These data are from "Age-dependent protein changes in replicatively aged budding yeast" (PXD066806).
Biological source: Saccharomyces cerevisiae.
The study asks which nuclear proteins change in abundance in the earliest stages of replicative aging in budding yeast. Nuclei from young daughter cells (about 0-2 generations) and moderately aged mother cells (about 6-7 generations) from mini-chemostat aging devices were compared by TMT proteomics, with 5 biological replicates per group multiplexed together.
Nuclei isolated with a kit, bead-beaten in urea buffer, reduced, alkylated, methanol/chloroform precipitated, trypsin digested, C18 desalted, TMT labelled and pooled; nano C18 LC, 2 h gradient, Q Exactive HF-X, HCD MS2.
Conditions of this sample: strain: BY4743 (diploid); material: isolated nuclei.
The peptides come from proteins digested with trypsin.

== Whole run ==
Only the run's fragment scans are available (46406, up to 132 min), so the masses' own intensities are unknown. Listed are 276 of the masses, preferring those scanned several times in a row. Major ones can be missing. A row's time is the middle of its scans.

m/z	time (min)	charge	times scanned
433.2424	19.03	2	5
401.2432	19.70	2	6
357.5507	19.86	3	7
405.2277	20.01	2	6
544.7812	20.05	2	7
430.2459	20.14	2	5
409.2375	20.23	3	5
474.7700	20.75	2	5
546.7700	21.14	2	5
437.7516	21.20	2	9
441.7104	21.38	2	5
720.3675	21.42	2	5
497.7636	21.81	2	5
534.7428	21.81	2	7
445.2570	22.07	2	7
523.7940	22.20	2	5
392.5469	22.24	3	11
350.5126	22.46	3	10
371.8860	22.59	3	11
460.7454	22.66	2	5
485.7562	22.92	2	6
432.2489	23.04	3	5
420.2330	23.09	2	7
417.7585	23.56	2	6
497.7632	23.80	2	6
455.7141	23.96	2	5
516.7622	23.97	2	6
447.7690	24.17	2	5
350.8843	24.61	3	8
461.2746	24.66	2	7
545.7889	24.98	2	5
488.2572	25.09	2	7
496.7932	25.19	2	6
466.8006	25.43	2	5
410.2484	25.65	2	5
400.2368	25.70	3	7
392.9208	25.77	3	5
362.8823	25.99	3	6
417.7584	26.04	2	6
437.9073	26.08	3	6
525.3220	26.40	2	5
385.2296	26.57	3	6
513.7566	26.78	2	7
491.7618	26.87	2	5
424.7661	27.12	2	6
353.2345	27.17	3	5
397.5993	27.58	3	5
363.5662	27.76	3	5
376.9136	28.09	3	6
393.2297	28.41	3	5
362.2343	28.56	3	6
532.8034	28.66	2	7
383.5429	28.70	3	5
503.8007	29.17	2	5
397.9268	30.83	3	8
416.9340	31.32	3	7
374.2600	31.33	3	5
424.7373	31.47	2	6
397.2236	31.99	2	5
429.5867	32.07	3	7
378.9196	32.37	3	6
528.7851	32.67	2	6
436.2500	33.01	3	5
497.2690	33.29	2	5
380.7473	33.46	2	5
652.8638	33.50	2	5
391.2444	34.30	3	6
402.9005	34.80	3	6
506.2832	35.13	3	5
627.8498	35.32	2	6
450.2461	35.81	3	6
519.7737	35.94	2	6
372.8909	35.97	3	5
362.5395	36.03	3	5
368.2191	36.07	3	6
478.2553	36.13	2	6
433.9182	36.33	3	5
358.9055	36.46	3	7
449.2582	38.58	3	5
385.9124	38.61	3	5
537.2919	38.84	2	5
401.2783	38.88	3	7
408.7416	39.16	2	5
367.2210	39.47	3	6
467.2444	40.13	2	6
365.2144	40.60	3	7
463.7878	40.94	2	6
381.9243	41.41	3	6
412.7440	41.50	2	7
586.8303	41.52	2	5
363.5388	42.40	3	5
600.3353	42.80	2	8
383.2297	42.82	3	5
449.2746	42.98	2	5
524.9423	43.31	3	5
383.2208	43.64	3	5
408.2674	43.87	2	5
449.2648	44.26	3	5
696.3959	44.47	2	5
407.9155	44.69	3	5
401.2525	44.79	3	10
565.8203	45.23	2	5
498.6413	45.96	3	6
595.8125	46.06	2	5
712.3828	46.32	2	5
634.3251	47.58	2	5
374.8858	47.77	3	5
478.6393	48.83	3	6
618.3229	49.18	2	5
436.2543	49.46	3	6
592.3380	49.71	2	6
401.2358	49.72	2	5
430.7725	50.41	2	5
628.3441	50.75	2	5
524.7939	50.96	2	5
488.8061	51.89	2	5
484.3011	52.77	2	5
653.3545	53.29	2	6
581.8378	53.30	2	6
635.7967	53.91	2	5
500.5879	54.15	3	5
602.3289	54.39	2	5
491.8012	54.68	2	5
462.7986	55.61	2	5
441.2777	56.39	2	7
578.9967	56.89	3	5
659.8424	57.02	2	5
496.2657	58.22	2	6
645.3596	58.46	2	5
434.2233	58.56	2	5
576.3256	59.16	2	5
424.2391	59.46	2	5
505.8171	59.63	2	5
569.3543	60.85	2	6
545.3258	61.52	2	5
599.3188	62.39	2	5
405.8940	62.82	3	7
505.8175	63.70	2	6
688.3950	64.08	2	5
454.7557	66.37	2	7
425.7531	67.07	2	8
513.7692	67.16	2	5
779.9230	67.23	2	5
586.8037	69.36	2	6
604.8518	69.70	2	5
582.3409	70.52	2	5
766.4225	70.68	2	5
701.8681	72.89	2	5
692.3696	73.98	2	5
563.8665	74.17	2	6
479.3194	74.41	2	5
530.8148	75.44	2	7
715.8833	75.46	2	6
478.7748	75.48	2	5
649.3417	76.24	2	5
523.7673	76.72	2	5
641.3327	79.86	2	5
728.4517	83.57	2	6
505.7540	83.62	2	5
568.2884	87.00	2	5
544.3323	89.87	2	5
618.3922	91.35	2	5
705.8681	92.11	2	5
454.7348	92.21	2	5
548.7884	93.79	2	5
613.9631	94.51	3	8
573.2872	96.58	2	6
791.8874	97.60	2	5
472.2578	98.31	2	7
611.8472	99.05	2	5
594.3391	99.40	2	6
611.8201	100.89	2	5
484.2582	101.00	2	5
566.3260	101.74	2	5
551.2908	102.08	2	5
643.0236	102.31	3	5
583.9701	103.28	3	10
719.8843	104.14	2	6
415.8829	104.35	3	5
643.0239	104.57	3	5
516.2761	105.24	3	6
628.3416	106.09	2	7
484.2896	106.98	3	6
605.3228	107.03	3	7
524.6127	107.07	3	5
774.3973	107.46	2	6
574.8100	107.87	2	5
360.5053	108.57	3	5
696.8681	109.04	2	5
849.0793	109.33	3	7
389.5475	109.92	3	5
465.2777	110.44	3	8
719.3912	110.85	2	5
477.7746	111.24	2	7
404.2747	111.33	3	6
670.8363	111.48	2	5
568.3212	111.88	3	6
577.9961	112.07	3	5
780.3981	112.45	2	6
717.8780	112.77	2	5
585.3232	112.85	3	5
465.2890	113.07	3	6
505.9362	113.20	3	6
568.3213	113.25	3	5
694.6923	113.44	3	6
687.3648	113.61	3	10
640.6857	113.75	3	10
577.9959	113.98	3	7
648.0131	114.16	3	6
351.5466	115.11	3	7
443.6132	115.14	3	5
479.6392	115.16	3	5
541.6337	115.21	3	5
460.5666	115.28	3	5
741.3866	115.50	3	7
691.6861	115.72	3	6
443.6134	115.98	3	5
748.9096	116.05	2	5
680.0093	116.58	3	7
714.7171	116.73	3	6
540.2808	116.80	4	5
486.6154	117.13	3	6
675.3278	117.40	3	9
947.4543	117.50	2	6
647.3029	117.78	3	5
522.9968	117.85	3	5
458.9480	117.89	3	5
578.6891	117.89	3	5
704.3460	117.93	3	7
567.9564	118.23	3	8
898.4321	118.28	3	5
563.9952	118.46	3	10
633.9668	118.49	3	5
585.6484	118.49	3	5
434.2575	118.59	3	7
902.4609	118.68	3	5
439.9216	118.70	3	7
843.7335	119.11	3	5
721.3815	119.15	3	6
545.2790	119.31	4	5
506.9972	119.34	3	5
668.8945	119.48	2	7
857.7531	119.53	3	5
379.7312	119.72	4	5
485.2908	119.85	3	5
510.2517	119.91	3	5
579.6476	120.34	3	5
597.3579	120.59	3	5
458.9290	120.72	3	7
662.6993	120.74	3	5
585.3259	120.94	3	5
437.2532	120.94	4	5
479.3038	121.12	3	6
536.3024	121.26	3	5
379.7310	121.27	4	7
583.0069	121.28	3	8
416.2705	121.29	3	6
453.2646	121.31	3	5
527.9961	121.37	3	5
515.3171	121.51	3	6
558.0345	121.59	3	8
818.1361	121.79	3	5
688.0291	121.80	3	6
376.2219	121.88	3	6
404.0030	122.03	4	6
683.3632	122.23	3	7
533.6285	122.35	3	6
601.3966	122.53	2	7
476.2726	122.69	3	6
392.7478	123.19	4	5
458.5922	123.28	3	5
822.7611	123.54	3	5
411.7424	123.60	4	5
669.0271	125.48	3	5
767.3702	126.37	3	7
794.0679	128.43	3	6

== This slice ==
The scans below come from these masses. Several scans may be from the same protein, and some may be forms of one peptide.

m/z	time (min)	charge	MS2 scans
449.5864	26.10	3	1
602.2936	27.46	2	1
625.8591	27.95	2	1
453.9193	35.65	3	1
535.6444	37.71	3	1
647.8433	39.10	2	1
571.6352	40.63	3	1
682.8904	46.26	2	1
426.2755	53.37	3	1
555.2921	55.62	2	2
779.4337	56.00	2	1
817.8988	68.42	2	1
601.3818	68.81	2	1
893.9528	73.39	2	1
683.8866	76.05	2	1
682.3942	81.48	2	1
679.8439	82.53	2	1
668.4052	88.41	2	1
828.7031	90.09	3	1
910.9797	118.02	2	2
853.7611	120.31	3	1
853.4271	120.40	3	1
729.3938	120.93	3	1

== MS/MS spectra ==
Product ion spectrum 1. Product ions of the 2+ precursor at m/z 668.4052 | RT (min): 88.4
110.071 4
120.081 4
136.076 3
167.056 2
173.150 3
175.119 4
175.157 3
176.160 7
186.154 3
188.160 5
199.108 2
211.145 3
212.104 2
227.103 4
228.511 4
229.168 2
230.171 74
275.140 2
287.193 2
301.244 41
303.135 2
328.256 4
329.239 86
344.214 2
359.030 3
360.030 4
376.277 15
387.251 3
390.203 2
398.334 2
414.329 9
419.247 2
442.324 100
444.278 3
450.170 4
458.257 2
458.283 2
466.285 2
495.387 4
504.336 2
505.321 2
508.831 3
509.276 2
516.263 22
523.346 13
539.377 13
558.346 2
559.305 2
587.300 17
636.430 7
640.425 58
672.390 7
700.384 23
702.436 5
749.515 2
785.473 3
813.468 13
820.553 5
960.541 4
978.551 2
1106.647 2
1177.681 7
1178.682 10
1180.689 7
Interpretation: (+229.16)-GGGDALIFK(+229.16)
Certainty: confident, 99%
Peaks accounted for: 376.277 (y1), 523.346 (y2), 636.430 (y3), 749.515 (y4), 820.553 (y5), 287.193 (b1), 344.214 (b2), 516.263 (b4), 587.300 (b5), 700.384 (b6), 813.468 (b7), 960.541 (b8), 559.305 (a5), 672.390 (a6), 785.473 (a7), 120.081 (imm(F)), 230.171 (whole tag)

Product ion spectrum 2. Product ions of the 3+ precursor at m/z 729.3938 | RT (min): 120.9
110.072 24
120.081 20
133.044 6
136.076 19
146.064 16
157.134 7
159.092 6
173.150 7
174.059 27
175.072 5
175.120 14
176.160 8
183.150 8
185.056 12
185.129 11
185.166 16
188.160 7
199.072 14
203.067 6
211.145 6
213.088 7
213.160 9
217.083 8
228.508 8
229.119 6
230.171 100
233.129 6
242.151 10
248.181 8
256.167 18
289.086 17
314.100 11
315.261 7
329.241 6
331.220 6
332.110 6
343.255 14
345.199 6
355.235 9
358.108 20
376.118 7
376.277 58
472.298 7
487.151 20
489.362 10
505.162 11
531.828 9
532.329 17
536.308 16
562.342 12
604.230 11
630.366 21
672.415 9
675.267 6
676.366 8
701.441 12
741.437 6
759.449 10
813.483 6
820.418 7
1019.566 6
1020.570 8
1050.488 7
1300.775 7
Interpretation: (+229.16)-ITIDSPYLVC(+57.02)TEGEK(+229.16) selected as M+3
Certainty: probable, 85%
Peaks accounted for: 376.277 (y1), 562.342 (y3), 343.255 (b1), 672.415 (b4), 759.449 (b5), 1019.566 (b7), 741.437 (b5-H2O), 315.261 (a1), 133.044 (imm(C(cam))), 136.076 (imm(Y)), 230.171 (whole tag), 1020.570 (b7 iso1)

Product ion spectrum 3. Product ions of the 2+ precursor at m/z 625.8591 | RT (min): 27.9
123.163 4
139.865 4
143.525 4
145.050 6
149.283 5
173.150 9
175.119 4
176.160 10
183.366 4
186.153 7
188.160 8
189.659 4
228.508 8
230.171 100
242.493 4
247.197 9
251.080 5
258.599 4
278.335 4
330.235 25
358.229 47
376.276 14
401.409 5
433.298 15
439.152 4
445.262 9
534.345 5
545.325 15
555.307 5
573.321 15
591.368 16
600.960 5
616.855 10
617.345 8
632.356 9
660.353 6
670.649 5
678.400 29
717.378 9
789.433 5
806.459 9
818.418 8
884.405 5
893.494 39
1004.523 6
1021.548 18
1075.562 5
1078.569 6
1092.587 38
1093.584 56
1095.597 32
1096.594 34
Interpretation: (+229.16)-QSQSGTGK(+229.16)
Certainty: confident, 99%
Peaks accounted for: 376.276 (y1), 433.298 (y2), 534.345 (y3), 591.368 (y4), 678.400 (y5), 806.459 (y6), 893.494 (y7), 358.229 (b1), 445.262 (b2), 573.321 (b3), 660.353 (b4), 717.378 (b5), 818.418 (b6), 789.433 (y6-NH3), 555.307 (b3-H2O), 330.235 (a1), 545.325 (a3), 632.356 (a4), 616.855 (parent-H2O(2+)), 617.345 (parent-NH3(2+)), 230.171 (whole tag)

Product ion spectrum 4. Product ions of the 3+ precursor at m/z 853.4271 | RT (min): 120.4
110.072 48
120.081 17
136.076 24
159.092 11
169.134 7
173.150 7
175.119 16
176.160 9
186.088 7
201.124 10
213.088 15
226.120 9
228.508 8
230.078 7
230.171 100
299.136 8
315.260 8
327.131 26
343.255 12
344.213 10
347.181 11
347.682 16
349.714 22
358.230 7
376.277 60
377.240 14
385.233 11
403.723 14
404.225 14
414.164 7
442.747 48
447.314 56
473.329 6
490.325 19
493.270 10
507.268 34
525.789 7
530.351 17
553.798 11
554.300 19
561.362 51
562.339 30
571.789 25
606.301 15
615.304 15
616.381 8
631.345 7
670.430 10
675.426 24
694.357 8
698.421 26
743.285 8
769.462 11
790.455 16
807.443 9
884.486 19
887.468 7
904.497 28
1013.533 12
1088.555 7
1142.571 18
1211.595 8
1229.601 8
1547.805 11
Interpretation: (+229.16)-FIAHADEESPDNVNDIDAK(+229.16)
Certainty: confident, 99%
Peaks accounted for: 376.277 (y1), 447.314 (y2), 562.339 (y3), 675.426 (y4), 790.455 (y5), 904.497 (y6), 377.240 (b1), 490.325 (b2), 561.362 (b3), 698.421 (b4), 349.714 (b4(2+)), 769.462 (b5), 385.233 (b5(2+)), 884.486 (b6), 442.747 (b6(2+)), 1013.533 (b7), 507.268 (b7(2+)), 1142.571 (b8), 571.789 (b8(2+)), 1229.601 (b9), 615.304 (b9(2+)), 887.468 (y6-NH3), 1211.595 (b9-H2O), 606.301 (b9-H2O(2+)), 670.430 (a4), 213.088 (int. PD), 230.078 (int. DN), 327.131 (int. PDN), 414.164 (int. SPDN), 110.072 (imm(H)), 120.081 (imm(F)), 230.171 (whole tag)

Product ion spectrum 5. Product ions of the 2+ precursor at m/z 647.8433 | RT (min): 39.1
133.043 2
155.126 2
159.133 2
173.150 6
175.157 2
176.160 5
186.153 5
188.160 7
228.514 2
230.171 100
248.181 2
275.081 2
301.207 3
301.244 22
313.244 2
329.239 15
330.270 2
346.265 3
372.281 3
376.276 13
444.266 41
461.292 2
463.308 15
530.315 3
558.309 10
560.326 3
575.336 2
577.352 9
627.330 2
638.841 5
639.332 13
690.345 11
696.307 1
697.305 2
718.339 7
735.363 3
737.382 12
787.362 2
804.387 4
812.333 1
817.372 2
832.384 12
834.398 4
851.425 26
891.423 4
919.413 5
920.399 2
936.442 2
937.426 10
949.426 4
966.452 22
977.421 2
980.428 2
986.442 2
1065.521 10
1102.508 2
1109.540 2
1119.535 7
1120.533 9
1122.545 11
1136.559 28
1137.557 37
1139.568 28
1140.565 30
Interpretation: (+229.16)-VDNC(+57.02)NSK(+229.16)
Certainty: confident, 99%
Peaks accounted for: 376.276 (y1), 463.308 (y2), 577.352 (y3), 737.382 (y4), 851.425 (y5), 966.452 (y6), 329.239 (b1), 444.266 (b2), 558.309 (b3), 718.339 (b4), 832.384 (b5), 919.413 (b6), 560.326 (y3-NH3), 834.398 (y5-NH3), 949.426 (y6-NH3), 301.244 (a1), 530.315 (a3), 690.345 (a4), 804.387 (a5), 891.423 (a6), 638.841 (parent-H2O(2+)), 639.332 (parent-NH3(2+)), 133.043 (imm(C(cam))), 230.171 (whole tag)

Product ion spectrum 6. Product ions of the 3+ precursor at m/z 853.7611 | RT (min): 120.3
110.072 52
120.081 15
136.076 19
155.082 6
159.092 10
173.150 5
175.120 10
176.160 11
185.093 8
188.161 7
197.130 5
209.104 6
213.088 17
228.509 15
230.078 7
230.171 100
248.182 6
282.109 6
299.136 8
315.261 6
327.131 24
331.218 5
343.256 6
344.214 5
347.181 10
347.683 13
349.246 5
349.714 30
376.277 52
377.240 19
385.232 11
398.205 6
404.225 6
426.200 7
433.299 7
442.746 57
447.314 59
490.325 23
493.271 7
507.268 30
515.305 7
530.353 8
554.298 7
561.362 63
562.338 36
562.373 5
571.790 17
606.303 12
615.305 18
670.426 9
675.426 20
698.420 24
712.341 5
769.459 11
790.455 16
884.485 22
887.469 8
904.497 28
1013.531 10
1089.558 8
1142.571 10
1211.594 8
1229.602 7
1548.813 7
Interpretation: (+229.16)-FIAHADEESPDNVNDIDAK(+229.16) selected as M+1
Certainty: likely, 80%
Alternative assignments: (+229.16)-FIAHADEESPDN(+0.98)VNDIDAK(+229.16) [unlikely, 20%]
Peaks accounted for (first sequence): 376.277 (y1), 447.314 (y2), 562.338 (y3), 675.426 (y4), 790.455 (y5), 904.497 (y6), 377.240 (b1), 490.325 (b2), 561.362 (b3), 698.420 (b4), 349.714 (b4(2+)), 769.459 (b5), 385.232 (b5(2+)), 884.485 (b6), 442.746 (b6(2+)), 1013.531 (b7), 507.268 (b7(2+)), 1142.571 (b8), 571.790 (b8(2+)), 1229.602 (b9), 615.305 (b9(2+)), 887.469 (y6-NH3), 1211.594 (b9-H2O), 606.303 (b9-H2O(2+)), 712.341 (b11-H2O(2+)), 349.246 (a1), 670.426 (a4), 185.093 (int. SP), 209.104 (int. AH), 213.088 (int. PD), 230.078 (int. DN), 327.131 (int. PDN), 426.200 (int. PDNV), 110.072 (imm(H)), 120.081 (imm(F)), 230.171 (whole tag)

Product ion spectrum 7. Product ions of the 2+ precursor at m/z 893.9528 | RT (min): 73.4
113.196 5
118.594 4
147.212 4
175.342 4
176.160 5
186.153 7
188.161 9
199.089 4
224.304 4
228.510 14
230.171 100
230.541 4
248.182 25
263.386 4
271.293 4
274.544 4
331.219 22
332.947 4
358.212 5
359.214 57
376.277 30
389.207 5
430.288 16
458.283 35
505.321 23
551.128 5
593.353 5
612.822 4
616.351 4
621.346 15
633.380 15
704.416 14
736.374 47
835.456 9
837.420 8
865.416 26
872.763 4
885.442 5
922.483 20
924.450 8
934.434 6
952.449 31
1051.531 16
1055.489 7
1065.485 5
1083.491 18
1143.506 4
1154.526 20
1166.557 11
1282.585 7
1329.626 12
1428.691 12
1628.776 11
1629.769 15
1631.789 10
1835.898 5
Interpretation: (+229.16)-EVYDESMAQEK(+229.16)
Certainty: confident, 99%
Peaks accounted for: 376.277 (y1), 505.321 (y2), 633.380 (y3), 704.416 (y4), 835.456 (y5), 922.483 (y6), 1051.531 (y7), 1166.557 (y8), 1329.626 (y9), 1428.691 (y10), 359.214 (b1), 458.283 (b2), 621.346 (b3), 736.374 (b4), 865.416 (b5), 952.449 (b6), 1083.491 (b7), 1154.526 (b8), 1282.585 (b9), 616.351 (y3-NH3), 934.434 (b6-H2O), 1065.485 (b7-H2O), 331.219 (a1), 430.288 (a2), 593.353 (a3), 837.420 (a5), 924.450 (a6), 1055.489 (a7), 885.442 (parent-NH3(2+)), 230.171 (whole tag)

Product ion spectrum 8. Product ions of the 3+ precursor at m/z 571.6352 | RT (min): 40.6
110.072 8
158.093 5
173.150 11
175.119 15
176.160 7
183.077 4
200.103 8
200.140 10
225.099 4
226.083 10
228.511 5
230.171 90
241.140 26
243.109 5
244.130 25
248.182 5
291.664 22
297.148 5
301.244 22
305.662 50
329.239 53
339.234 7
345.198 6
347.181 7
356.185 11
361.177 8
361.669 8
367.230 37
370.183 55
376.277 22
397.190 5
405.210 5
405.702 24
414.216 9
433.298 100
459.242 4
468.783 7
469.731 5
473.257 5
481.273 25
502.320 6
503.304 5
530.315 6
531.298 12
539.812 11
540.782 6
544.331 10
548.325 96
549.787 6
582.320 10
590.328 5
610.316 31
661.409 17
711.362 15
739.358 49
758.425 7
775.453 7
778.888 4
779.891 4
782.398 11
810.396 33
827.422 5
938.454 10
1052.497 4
Interpretation: (+229.16)-HNEEAQNLN(+0.98)GK(+229.16)
Certainty: confident, 99%
Peaks accounted for: 376.277 (y1), 433.298 (y2), 548.325 (y3), 661.409 (y4), 775.453 (y5), 367.230 (b1), 481.273 (b2), 241.140 (b2(2+)), 610.316 (b3), 305.662 (b3(2+)), 739.358 (b4), 370.183 (b4(2+)), 810.396 (b5), 405.702 (b5(2+)), 938.454 (b6), 469.731 (b6(2+)), 1052.497 (b7), 530.315 (y3-H2O), 531.298 (y3-NH3), 758.425 (y5-NH3), 297.148 (b3-NH3(2+)), 361.177 (b4-H2O(2+)), 361.669 (b4-NH3(2+)), 397.190 (b5-NH3(2+)), 339.234 (a1), 582.320 (a3), 711.362 (a4), 782.398 (a5), 200.103 (int. AQ), 243.109 (int. QN), 110.072 (imm(H)), 230.171 (whole tag)

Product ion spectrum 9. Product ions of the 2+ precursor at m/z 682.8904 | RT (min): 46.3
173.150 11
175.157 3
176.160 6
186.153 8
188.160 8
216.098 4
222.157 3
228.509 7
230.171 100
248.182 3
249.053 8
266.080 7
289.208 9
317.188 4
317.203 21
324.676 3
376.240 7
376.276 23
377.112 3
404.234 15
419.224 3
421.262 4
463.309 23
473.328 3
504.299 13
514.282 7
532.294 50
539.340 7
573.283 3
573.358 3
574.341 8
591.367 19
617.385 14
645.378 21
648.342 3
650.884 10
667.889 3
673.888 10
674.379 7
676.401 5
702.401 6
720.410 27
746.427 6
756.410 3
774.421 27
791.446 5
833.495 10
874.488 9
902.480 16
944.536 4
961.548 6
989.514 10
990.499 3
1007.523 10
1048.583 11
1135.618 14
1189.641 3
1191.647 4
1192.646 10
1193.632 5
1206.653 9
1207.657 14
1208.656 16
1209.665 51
Interpretation: (+229.16)-SSQIEQSK(+229.16)
Certainty: confident, 99%
Peaks accounted for: 376.276 (y1), 463.309 (y2), 591.367 (y3), 720.410 (y4), 833.495 (y5), 961.548 (y6), 1048.583 (y7), 317.203 (b1), 404.234 (b2), 532.294 (b3), 645.378 (b4), 774.421 (b5), 902.480 (b6), 989.514 (b7), 573.358 (y3-H2O), 574.341 (y3-NH3), 702.401 (y4-H2O), 514.282 (b3-H2O), 756.410 (b5-H2O), 289.208 (a1), 376.240 (a2), 504.299 (a3), 617.385 (a4), 746.427 (a5), 874.488 (a6), 673.888 (parent-H2O(2+)), 674.379 (parent-NH3(2+)), 216.098 (int. SQ), 230.171 (whole tag)

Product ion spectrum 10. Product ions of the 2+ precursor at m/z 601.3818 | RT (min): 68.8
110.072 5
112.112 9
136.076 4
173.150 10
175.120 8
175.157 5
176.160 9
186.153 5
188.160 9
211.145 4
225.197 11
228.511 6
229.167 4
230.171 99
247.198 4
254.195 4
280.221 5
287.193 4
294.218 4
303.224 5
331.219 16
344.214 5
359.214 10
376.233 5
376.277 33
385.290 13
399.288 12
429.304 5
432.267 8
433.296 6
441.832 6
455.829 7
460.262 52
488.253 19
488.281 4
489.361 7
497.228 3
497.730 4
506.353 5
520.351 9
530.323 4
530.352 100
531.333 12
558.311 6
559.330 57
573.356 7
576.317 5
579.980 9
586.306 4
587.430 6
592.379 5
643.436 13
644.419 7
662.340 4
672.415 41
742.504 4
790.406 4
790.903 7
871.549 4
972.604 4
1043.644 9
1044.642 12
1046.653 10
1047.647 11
Interpretation: (+229.16)-TEVIPGK(+229.16)
Certainty: confident, 99%
Peaks accounted for: 376.277 (y1), 433.296 (y2), 530.352 (y3), 643.436 (y4), 742.504 (y5), 871.549 (y6), 331.219 (b1), 460.262 (b2), 559.330 (b3), 672.415 (b4), 303.224 (a1), 432.267 (a2), 531.333 (a3), 644.419 (a4), 592.379 (parent-H2O(2+)), 211.145 (int. IP), 230.171 (whole tag)

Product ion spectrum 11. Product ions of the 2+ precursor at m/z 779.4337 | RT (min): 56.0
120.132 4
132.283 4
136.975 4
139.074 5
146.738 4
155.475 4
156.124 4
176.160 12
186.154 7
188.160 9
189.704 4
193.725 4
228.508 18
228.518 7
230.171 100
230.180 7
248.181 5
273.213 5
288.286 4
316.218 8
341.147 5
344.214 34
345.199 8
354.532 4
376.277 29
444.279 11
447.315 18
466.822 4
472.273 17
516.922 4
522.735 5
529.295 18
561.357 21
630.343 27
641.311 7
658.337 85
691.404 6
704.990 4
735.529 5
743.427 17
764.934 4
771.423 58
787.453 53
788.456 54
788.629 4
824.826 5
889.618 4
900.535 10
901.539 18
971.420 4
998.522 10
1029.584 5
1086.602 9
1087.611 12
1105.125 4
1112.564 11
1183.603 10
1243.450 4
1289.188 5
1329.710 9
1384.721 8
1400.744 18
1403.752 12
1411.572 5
Interpretation: (+229.16)-NQGELPENAK(+229.16)
Certainty: confident, 99%
Peaks accounted for: 376.277 (y1), 447.315 (y2), 561.357 (y3), 787.453 (y5), 900.535 (y6), 1029.584 (y7), 1086.602 (y8), 344.214 (b1), 472.273 (b2), 529.295 (b3), 658.337 (b4), 771.423 (b5), 641.311 (b4-NH3), 316.218 (a1), 444.279 (a2), 630.343 (a4), 743.427 (a5), 341.147 (int. PEN), 230.171 (whole tag), 788.456 (y5 iso1), 1087.611 (y8 iso1)

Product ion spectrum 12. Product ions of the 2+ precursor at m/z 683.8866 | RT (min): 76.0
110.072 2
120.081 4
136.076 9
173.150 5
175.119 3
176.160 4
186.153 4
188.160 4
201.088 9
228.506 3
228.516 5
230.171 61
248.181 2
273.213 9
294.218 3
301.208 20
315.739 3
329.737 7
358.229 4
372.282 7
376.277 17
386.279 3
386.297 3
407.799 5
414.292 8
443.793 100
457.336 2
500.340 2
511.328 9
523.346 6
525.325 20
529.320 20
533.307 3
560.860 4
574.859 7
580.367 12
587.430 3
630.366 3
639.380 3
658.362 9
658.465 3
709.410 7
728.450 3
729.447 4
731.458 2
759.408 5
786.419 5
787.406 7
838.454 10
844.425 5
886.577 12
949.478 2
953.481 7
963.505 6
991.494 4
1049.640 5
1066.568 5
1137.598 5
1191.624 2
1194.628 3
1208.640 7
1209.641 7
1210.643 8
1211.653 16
Interpretation: (+229.16)-AIDEEGFK(+229.16)
Certainty: confident, 99%
Peaks accounted for: 376.277 (y1), 523.346 (y2), 580.367 (y3), 709.410 (y4), 838.454 (y5), 953.481 (y6), 1066.568 (y7), 301.208 (b1), 414.292 (b2), 529.320 (b3), 658.362 (b4), 787.406 (b5), 844.425 (b6), 991.494 (b7), 273.213 (a1), 386.297 (a2), 630.366 (a4), 759.408 (a5), 963.505 (a7), 120.081 (imm(F)), 230.171 (whole tag)

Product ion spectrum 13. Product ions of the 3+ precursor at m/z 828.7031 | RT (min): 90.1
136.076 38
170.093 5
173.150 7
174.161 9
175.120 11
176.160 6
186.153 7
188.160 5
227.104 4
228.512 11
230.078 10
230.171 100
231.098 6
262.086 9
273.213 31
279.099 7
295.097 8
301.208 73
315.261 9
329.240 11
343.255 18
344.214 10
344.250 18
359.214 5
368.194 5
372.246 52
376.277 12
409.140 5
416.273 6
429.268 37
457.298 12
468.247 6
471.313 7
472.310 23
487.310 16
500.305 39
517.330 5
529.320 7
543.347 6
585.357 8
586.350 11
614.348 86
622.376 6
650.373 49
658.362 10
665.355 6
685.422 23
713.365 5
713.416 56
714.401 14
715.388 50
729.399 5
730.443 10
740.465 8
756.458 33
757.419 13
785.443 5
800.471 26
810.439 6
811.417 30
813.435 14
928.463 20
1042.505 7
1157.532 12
Interpretation: (+229.16)-VSAYYDNDSSTVESTNINM(+15.99)E
Certainty: confident, 99%
Peaks accounted for: 295.097 (y2), 409.140 (y3), 329.240 (b1), 416.273 (b2), 487.310 (b3), 650.373 (b4), 813.435 (b5), 928.463 (b6), 1042.505 (b7), 1157.532 (b8), 231.098 (y2-CH4SO), 622.376 (a4), 785.443 (a5), 136.076 (imm(Y)), 230.171 (whole tag)

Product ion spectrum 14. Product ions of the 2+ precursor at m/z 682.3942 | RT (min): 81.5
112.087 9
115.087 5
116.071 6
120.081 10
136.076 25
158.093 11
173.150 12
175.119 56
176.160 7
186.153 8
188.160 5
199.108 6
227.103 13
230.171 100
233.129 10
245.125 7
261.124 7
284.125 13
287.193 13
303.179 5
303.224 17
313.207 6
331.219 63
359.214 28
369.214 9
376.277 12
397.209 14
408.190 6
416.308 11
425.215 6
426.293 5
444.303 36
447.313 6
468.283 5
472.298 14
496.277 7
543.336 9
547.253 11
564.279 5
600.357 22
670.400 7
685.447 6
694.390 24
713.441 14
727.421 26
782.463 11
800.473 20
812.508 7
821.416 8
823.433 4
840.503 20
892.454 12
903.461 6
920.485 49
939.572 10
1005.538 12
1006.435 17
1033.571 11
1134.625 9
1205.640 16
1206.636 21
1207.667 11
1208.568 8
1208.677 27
Interpretation: (+229.16)-TIPEGIVYSR
Certainty: confident, 99%
Peaks accounted for: 175.119 (y1), 425.215 (y3), 694.390 (y6), 823.433 (y7), 920.485 (y8), 1033.571 (y9), 331.219 (b1), 444.303 (b2), 670.400 (b4), 727.421 (b5), 840.503 (b6), 939.572 (b7), 158.093 (y1-NH3), 245.125 (y2-NH3), 408.190 (y3-NH3), 903.461 (y8-NH3), 426.293 (b2-H2O), 303.224 (a1), 416.308 (a2), 812.508 (a6), 199.108 (int. PE-CO), 227.103 (int. PE), 284.125 (int. PEG), 397.209 (int. IPEG), 496.277 (int. PEGIV), 112.087 (imm(R-NH3)), 136.076 (imm(Y)), 230.171 (whole tag)

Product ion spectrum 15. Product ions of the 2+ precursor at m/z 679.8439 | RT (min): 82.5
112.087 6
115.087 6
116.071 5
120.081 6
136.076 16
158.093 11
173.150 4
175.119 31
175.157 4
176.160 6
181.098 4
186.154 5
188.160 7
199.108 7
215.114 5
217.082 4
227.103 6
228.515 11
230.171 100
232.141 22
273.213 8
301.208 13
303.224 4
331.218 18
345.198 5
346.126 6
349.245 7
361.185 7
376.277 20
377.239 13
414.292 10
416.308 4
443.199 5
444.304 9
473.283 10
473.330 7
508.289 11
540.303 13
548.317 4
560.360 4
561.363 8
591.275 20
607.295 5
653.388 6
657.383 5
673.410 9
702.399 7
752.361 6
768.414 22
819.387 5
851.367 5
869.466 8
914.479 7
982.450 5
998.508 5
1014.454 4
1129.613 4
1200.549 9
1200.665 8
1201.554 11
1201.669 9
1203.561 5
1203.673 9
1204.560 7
Interpretation: (+229.16)-FYLDTEEGR
Certainty: confident, 99%
Peaks accounted for: 175.119 (y1), 232.141 (y2), 361.185 (y3), 591.275 (y5), 819.387 (y7), 982.450 (y8), 377.239 (b1), 540.303 (b2), 653.388 (b3), 768.414 (b4), 869.466 (b5), 998.508 (b6), 158.093 (y1-NH3), 215.114 (y2-NH3), 349.245 (a1), 346.126 (int. DTE), 112.087 (imm(R-NH3)), 120.081 (imm(F)), 136.076 (imm(Y)), 230.171 (whole tag)

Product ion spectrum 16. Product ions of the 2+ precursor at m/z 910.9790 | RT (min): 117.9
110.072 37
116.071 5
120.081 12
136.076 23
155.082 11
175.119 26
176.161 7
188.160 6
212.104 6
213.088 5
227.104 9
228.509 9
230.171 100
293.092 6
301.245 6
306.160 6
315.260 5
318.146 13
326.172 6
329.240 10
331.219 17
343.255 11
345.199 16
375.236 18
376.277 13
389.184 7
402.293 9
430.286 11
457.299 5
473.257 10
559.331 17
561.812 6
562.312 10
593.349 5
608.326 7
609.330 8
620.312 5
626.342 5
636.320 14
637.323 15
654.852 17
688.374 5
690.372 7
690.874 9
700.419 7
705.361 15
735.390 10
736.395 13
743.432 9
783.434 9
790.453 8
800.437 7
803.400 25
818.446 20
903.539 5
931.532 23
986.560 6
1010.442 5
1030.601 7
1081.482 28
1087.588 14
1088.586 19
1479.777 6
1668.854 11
Interpretation: not identified

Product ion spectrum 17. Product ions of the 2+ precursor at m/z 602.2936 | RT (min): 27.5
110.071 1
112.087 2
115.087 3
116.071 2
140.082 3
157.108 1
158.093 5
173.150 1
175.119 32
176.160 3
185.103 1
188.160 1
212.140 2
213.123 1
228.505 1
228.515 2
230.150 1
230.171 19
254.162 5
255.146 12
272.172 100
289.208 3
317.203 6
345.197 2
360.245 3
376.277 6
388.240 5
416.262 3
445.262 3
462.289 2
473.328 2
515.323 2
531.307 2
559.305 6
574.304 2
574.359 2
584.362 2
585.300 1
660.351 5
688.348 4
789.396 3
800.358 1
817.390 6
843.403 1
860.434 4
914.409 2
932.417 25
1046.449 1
Interpretation: (+229.16)-SAGNEEDPR
Certainty: confident, 99%
Peaks accounted for: 175.119 (y1), 272.172 (y2), 317.203 (b1), 388.240 (b2), 445.262 (b3), 559.305 (b4), 688.348 (b5), 817.390 (b6), 932.417 (b7), 157.108 (y1-H2O), 158.093 (y1-NH3), 254.162 (y2-H2O), 255.146 (y2-NH3), 800.358 (b6-NH3), 914.409 (b7-H2O), 289.208 (a1), 360.245 (a2), 531.307 (a4), 660.351 (a5), 789.396 (a6), 112.087 (imm(R-NH3)), 230.171 (whole tag)

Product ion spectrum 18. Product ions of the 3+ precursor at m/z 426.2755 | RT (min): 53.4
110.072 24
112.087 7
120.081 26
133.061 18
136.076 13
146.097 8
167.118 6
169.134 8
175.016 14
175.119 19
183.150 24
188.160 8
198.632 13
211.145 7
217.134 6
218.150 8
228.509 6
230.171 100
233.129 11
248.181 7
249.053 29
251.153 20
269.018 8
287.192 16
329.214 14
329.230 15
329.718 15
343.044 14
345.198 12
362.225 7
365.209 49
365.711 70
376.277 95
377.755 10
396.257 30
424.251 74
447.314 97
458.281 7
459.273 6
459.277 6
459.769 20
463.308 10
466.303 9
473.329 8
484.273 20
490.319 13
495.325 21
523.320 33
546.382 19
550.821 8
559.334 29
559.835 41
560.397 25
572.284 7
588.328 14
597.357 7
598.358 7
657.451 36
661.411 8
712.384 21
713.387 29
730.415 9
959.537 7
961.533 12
Interpretation: (+229.16)-GHVPPIAK(+229.16)
Certainty: confident, 99%
Peaks accounted for: 376.277 (y1), 447.314 (y2), 560.397 (y3), 657.451 (y4), 329.230 (y4(2+)), 377.755 (y5(2+)), 287.192 (b1), 424.251 (b2), 523.320 (b3), 396.257 (a2), 495.325 (a3), 110.072 (imm(H)), 230.171 (whole tag)

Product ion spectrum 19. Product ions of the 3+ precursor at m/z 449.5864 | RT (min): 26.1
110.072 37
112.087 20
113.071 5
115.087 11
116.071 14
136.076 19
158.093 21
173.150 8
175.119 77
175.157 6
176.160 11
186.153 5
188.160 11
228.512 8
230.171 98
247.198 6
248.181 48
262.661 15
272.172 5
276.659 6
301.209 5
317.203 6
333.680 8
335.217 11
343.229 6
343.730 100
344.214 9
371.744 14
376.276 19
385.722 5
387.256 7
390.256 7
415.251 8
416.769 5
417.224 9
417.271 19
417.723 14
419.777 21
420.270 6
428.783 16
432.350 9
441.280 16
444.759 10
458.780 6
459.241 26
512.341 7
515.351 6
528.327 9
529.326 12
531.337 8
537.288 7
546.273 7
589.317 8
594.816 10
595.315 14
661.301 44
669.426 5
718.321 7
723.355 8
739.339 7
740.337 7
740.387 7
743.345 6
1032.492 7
Interpretation: (+229.16)-NDSDGPK(+229.16)R
Certainty: confident, 99%
Peaks accounted for: 175.119 (y1), 343.730 (y4(2+)), 444.759 (y6(2+)), 344.214 (b1), 459.241 (b2), 546.273 (b3), 661.301 (b4), 718.321 (b5), 158.093 (y1-NH3), 515.351 (y2-NH3), 669.426 (y4-NH3), 335.217 (y4-NH3(2+)), 512.341 (int. GPK(+229.16)), 112.087 (imm(R-NH3)), 230.171 (whole tag)

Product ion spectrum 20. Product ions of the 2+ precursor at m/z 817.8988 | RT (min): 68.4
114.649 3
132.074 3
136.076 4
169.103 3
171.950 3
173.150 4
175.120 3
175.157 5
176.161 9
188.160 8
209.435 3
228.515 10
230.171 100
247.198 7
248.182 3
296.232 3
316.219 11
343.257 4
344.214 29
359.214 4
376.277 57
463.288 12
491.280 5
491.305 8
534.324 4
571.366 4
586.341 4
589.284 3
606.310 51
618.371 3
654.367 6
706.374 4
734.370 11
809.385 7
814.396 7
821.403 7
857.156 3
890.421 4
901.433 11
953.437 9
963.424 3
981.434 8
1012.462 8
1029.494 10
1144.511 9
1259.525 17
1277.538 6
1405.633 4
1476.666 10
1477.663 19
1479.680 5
Interpretation: (+229.16)-NFDQSC(+57.02)YDK(+229.16)
Certainty: confident, 99%
Peaks accounted for: 376.277 (y1), 491.305 (y2), 654.367 (y3), 814.396 (y4), 901.433 (y5), 1029.494 (y6), 344.214 (b1), 491.280 (b2), 606.310 (b3), 734.370 (b4), 821.403 (b5), 981.434 (b6), 1259.525 (b8), 1012.462 (y6-NH3), 589.284 (b3-NH3), 963.424 (b6-H2O), 316.219 (a1), 463.288 (a2), 706.374 (a4), 953.437 (a6), 809.385 (parent-NH3(2+)), 136.076 (imm(Y)), 230.171 (whole tag)

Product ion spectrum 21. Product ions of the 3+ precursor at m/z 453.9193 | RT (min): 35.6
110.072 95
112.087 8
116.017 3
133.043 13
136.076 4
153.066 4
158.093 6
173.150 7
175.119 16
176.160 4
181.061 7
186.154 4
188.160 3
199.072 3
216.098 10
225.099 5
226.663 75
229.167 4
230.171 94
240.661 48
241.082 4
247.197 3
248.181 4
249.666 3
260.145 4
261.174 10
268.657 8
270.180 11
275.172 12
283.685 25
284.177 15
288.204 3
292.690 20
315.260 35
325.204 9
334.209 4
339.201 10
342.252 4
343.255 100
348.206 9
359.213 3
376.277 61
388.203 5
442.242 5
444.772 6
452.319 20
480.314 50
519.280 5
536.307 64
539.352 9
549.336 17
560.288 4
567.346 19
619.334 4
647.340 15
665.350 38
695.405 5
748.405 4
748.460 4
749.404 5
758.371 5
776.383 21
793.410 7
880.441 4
Interpretation: (+229.16)-LHSQEC(+57.02)K(+229.16)
Certainty: confident, 99%
Peaks accounted for: 376.277 (y1), 536.307 (y2), 268.657 (y2(2+)), 665.350 (y3), 793.410 (y4), 880.441 (y5), 343.255 (b1), 480.314 (b2), 240.661 (b2(2+)), 567.346 (b3), 284.177 (b3(2+)), 695.405 (b4), 348.206 (b4(2+)), 519.280 (y2-NH3), 260.145 (y2-NH3(2+)), 647.340 (y3-H2O), 776.383 (y4-NH3), 388.203 (y4-H2O(2+)), 549.336 (b3-H2O), 275.172 (b3-H2O(2+)), 339.201 (b4-H2O(2+)), 315.260 (a1), 452.319 (a2), 539.352 (a3), 216.098 (int. SQ), 225.099 (int. HS), 110.072 (imm(H)), 133.043 (imm(C(cam))), 230.171 (whole tag)

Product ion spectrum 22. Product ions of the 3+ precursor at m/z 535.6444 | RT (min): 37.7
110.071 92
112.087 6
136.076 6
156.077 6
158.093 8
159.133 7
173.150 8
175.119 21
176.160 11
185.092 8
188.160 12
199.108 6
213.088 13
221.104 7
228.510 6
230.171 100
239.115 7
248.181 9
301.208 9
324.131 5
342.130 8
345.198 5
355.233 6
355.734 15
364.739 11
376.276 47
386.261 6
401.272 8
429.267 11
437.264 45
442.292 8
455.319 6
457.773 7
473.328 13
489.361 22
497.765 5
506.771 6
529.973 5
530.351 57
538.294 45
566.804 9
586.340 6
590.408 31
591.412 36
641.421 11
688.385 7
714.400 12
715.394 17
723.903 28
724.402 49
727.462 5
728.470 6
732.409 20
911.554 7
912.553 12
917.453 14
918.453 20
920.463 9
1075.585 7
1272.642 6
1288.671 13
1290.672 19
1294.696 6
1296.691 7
Interpretation: (+229.16)-GK(+229.16)NDSDGPK(+229.16)
Certainty: confident, 99%
Peaks accounted for: 376.276 (y1), 473.328 (y2), 530.351 (y3), 732.409 (y5), 437.264 (b4(2+)), 1075.585 (b6), 538.294 (b6(2+)), 566.804 (b7(2+)), 455.319 (y2-H2O), 714.400 (y5-H2O), 529.973 (parent-NH3(3+)), 230.171 (whole tag)

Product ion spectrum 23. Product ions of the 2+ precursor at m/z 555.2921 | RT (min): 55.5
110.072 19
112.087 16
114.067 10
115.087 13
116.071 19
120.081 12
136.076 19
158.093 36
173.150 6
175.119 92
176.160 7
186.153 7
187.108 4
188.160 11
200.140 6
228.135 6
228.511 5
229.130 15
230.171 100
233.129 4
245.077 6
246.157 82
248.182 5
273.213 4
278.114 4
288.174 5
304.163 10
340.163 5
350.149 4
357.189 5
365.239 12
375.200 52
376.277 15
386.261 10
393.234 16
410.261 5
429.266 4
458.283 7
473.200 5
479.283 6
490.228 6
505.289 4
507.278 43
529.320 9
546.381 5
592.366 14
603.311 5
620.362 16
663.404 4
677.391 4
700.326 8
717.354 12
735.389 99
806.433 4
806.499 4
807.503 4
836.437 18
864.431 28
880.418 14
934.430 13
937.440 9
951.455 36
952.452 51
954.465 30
Interpretation: (+229.16)-YNLDEAR
Certainty: confident, 99%
Peaks accounted for: 175.119 (y1), 246.157 (y2), 375.200 (y3), 490.228 (y4), 603.311 (y5), 717.354 (y6), 393.234 (b1), 507.278 (b2), 620.362 (b3), 735.389 (b4), 864.431 (b5), 158.093 (y1-NH3), 229.130 (y2-NH3), 357.189 (y3-H2O), 473.200 (y4-NH3), 700.326 (y6-NH3), 365.239 (a1), 479.283 (a2), 592.366 (a3), 836.437 (a5), 200.140 (int. NL-CO), 228.135 (int. NL), 245.077 (int. DE), 112.087 (imm(R-NH3)), 136.076 (imm(Y)), 230.171 (whole tag)

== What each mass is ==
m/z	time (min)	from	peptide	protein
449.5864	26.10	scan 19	(+229.16)-NDSDGPK(+229.16)R	TIF11
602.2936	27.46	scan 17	(+229.16)-SAGNEEDPR	PPN1
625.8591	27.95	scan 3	(+229.16)-QSQSGTGK(+229.16)	DBP5
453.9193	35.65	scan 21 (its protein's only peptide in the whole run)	(+229.16)-LHSQEC(+57.02)K(+229.16)	SEC62 (rests on one peptide)
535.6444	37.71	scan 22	(+229.16)-GK(+229.16)NDSDGPK(+229.16)	TIF11
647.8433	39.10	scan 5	(+229.16)-VDNC(+57.02)NSK(+229.16)	PPN1
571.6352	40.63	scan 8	(+229.16)-HNEEAQNLN(+0.98)GK(+229.16)	RFC1
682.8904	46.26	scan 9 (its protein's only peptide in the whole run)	(+229.16)-SSQIEQSK(+229.16)	RPO41 (rests on one peptide)
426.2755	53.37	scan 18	(+229.16)-GHVPPIAK(+229.16)	PPN1
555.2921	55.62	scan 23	(+229.16)-YNLDEAR	TIF11
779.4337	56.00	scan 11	(+229.16)-NQGELPENAK(+229.16)	TIF11
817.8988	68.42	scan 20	(+229.16)-NFDQSC(+57.02)YDK(+229.16)	PPN1
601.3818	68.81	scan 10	(+229.16)-TEVIPGK(+229.16)	PPN1
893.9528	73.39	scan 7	(+229.16)-EVYDESMAQEK(+229.16)	SNQ2
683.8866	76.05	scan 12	(+229.16)-AIDEEGFK(+229.16)	RFC1
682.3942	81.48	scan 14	(+229.16)-TIPEGIVYSR	MRT4
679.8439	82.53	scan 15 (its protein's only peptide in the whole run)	(+229.16)-FYLDTEEGR	LMO1 (rests on one peptide)
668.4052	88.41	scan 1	(+229.16)-GGGDALIFK(+229.16)	SNQ2
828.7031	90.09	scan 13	(+229.16)-VSAYYDNDSSTVESTNINM(+15.99)E	MRT4
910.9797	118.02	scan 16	not assigned	-
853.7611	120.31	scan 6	(+229.16)-FIAHADEESPDNVNDIDAK(+229.16) selected as M+1 (uncertain)	SNQ2
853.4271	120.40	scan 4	(+229.16)-FIAHADEESPDNVNDIDAK(+229.16)	SNQ2
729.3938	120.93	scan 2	(+229.16)-ITIDSPYLVC(+57.02)TEGEK(+229.16) selected as M+3	MRT4

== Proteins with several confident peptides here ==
- Scans 1, 4, 6 and 7: 3 peptides of Protein SNQ2 (SNQ2, P32568). These scans cover residues 476-486, 797-805 and 811-829 of its 1501 residues.
- Scans 2, 13 and 14: 3 peptides of Ribosome assembly factor MRT4 (MRT4, P33201). These scans cover residues 136-145, 180-194 and 217-236 of its 236 residues.
- Scans 5, 10, 17, 18 and 20: 5 peptides of Endopolyphosphatase (PPN1, Q04119). These scans cover residues 204-212, 268-274, 292-298 and 327-343 of its 674 residues.
- Scans 8 and 12: 2 peptides of Replication factor C subunit 1 (RFC1, P38630). These scans cover residues 220-227 and 407-417 of its 861 residues.
- Scans 11, 19, 22 and 23: 4 peptides of Eukaryotic translation initiation factor 1A (TIF11, P38912). These scans cover residues 15-24, 95-101 and 105-114 of its 153 residues.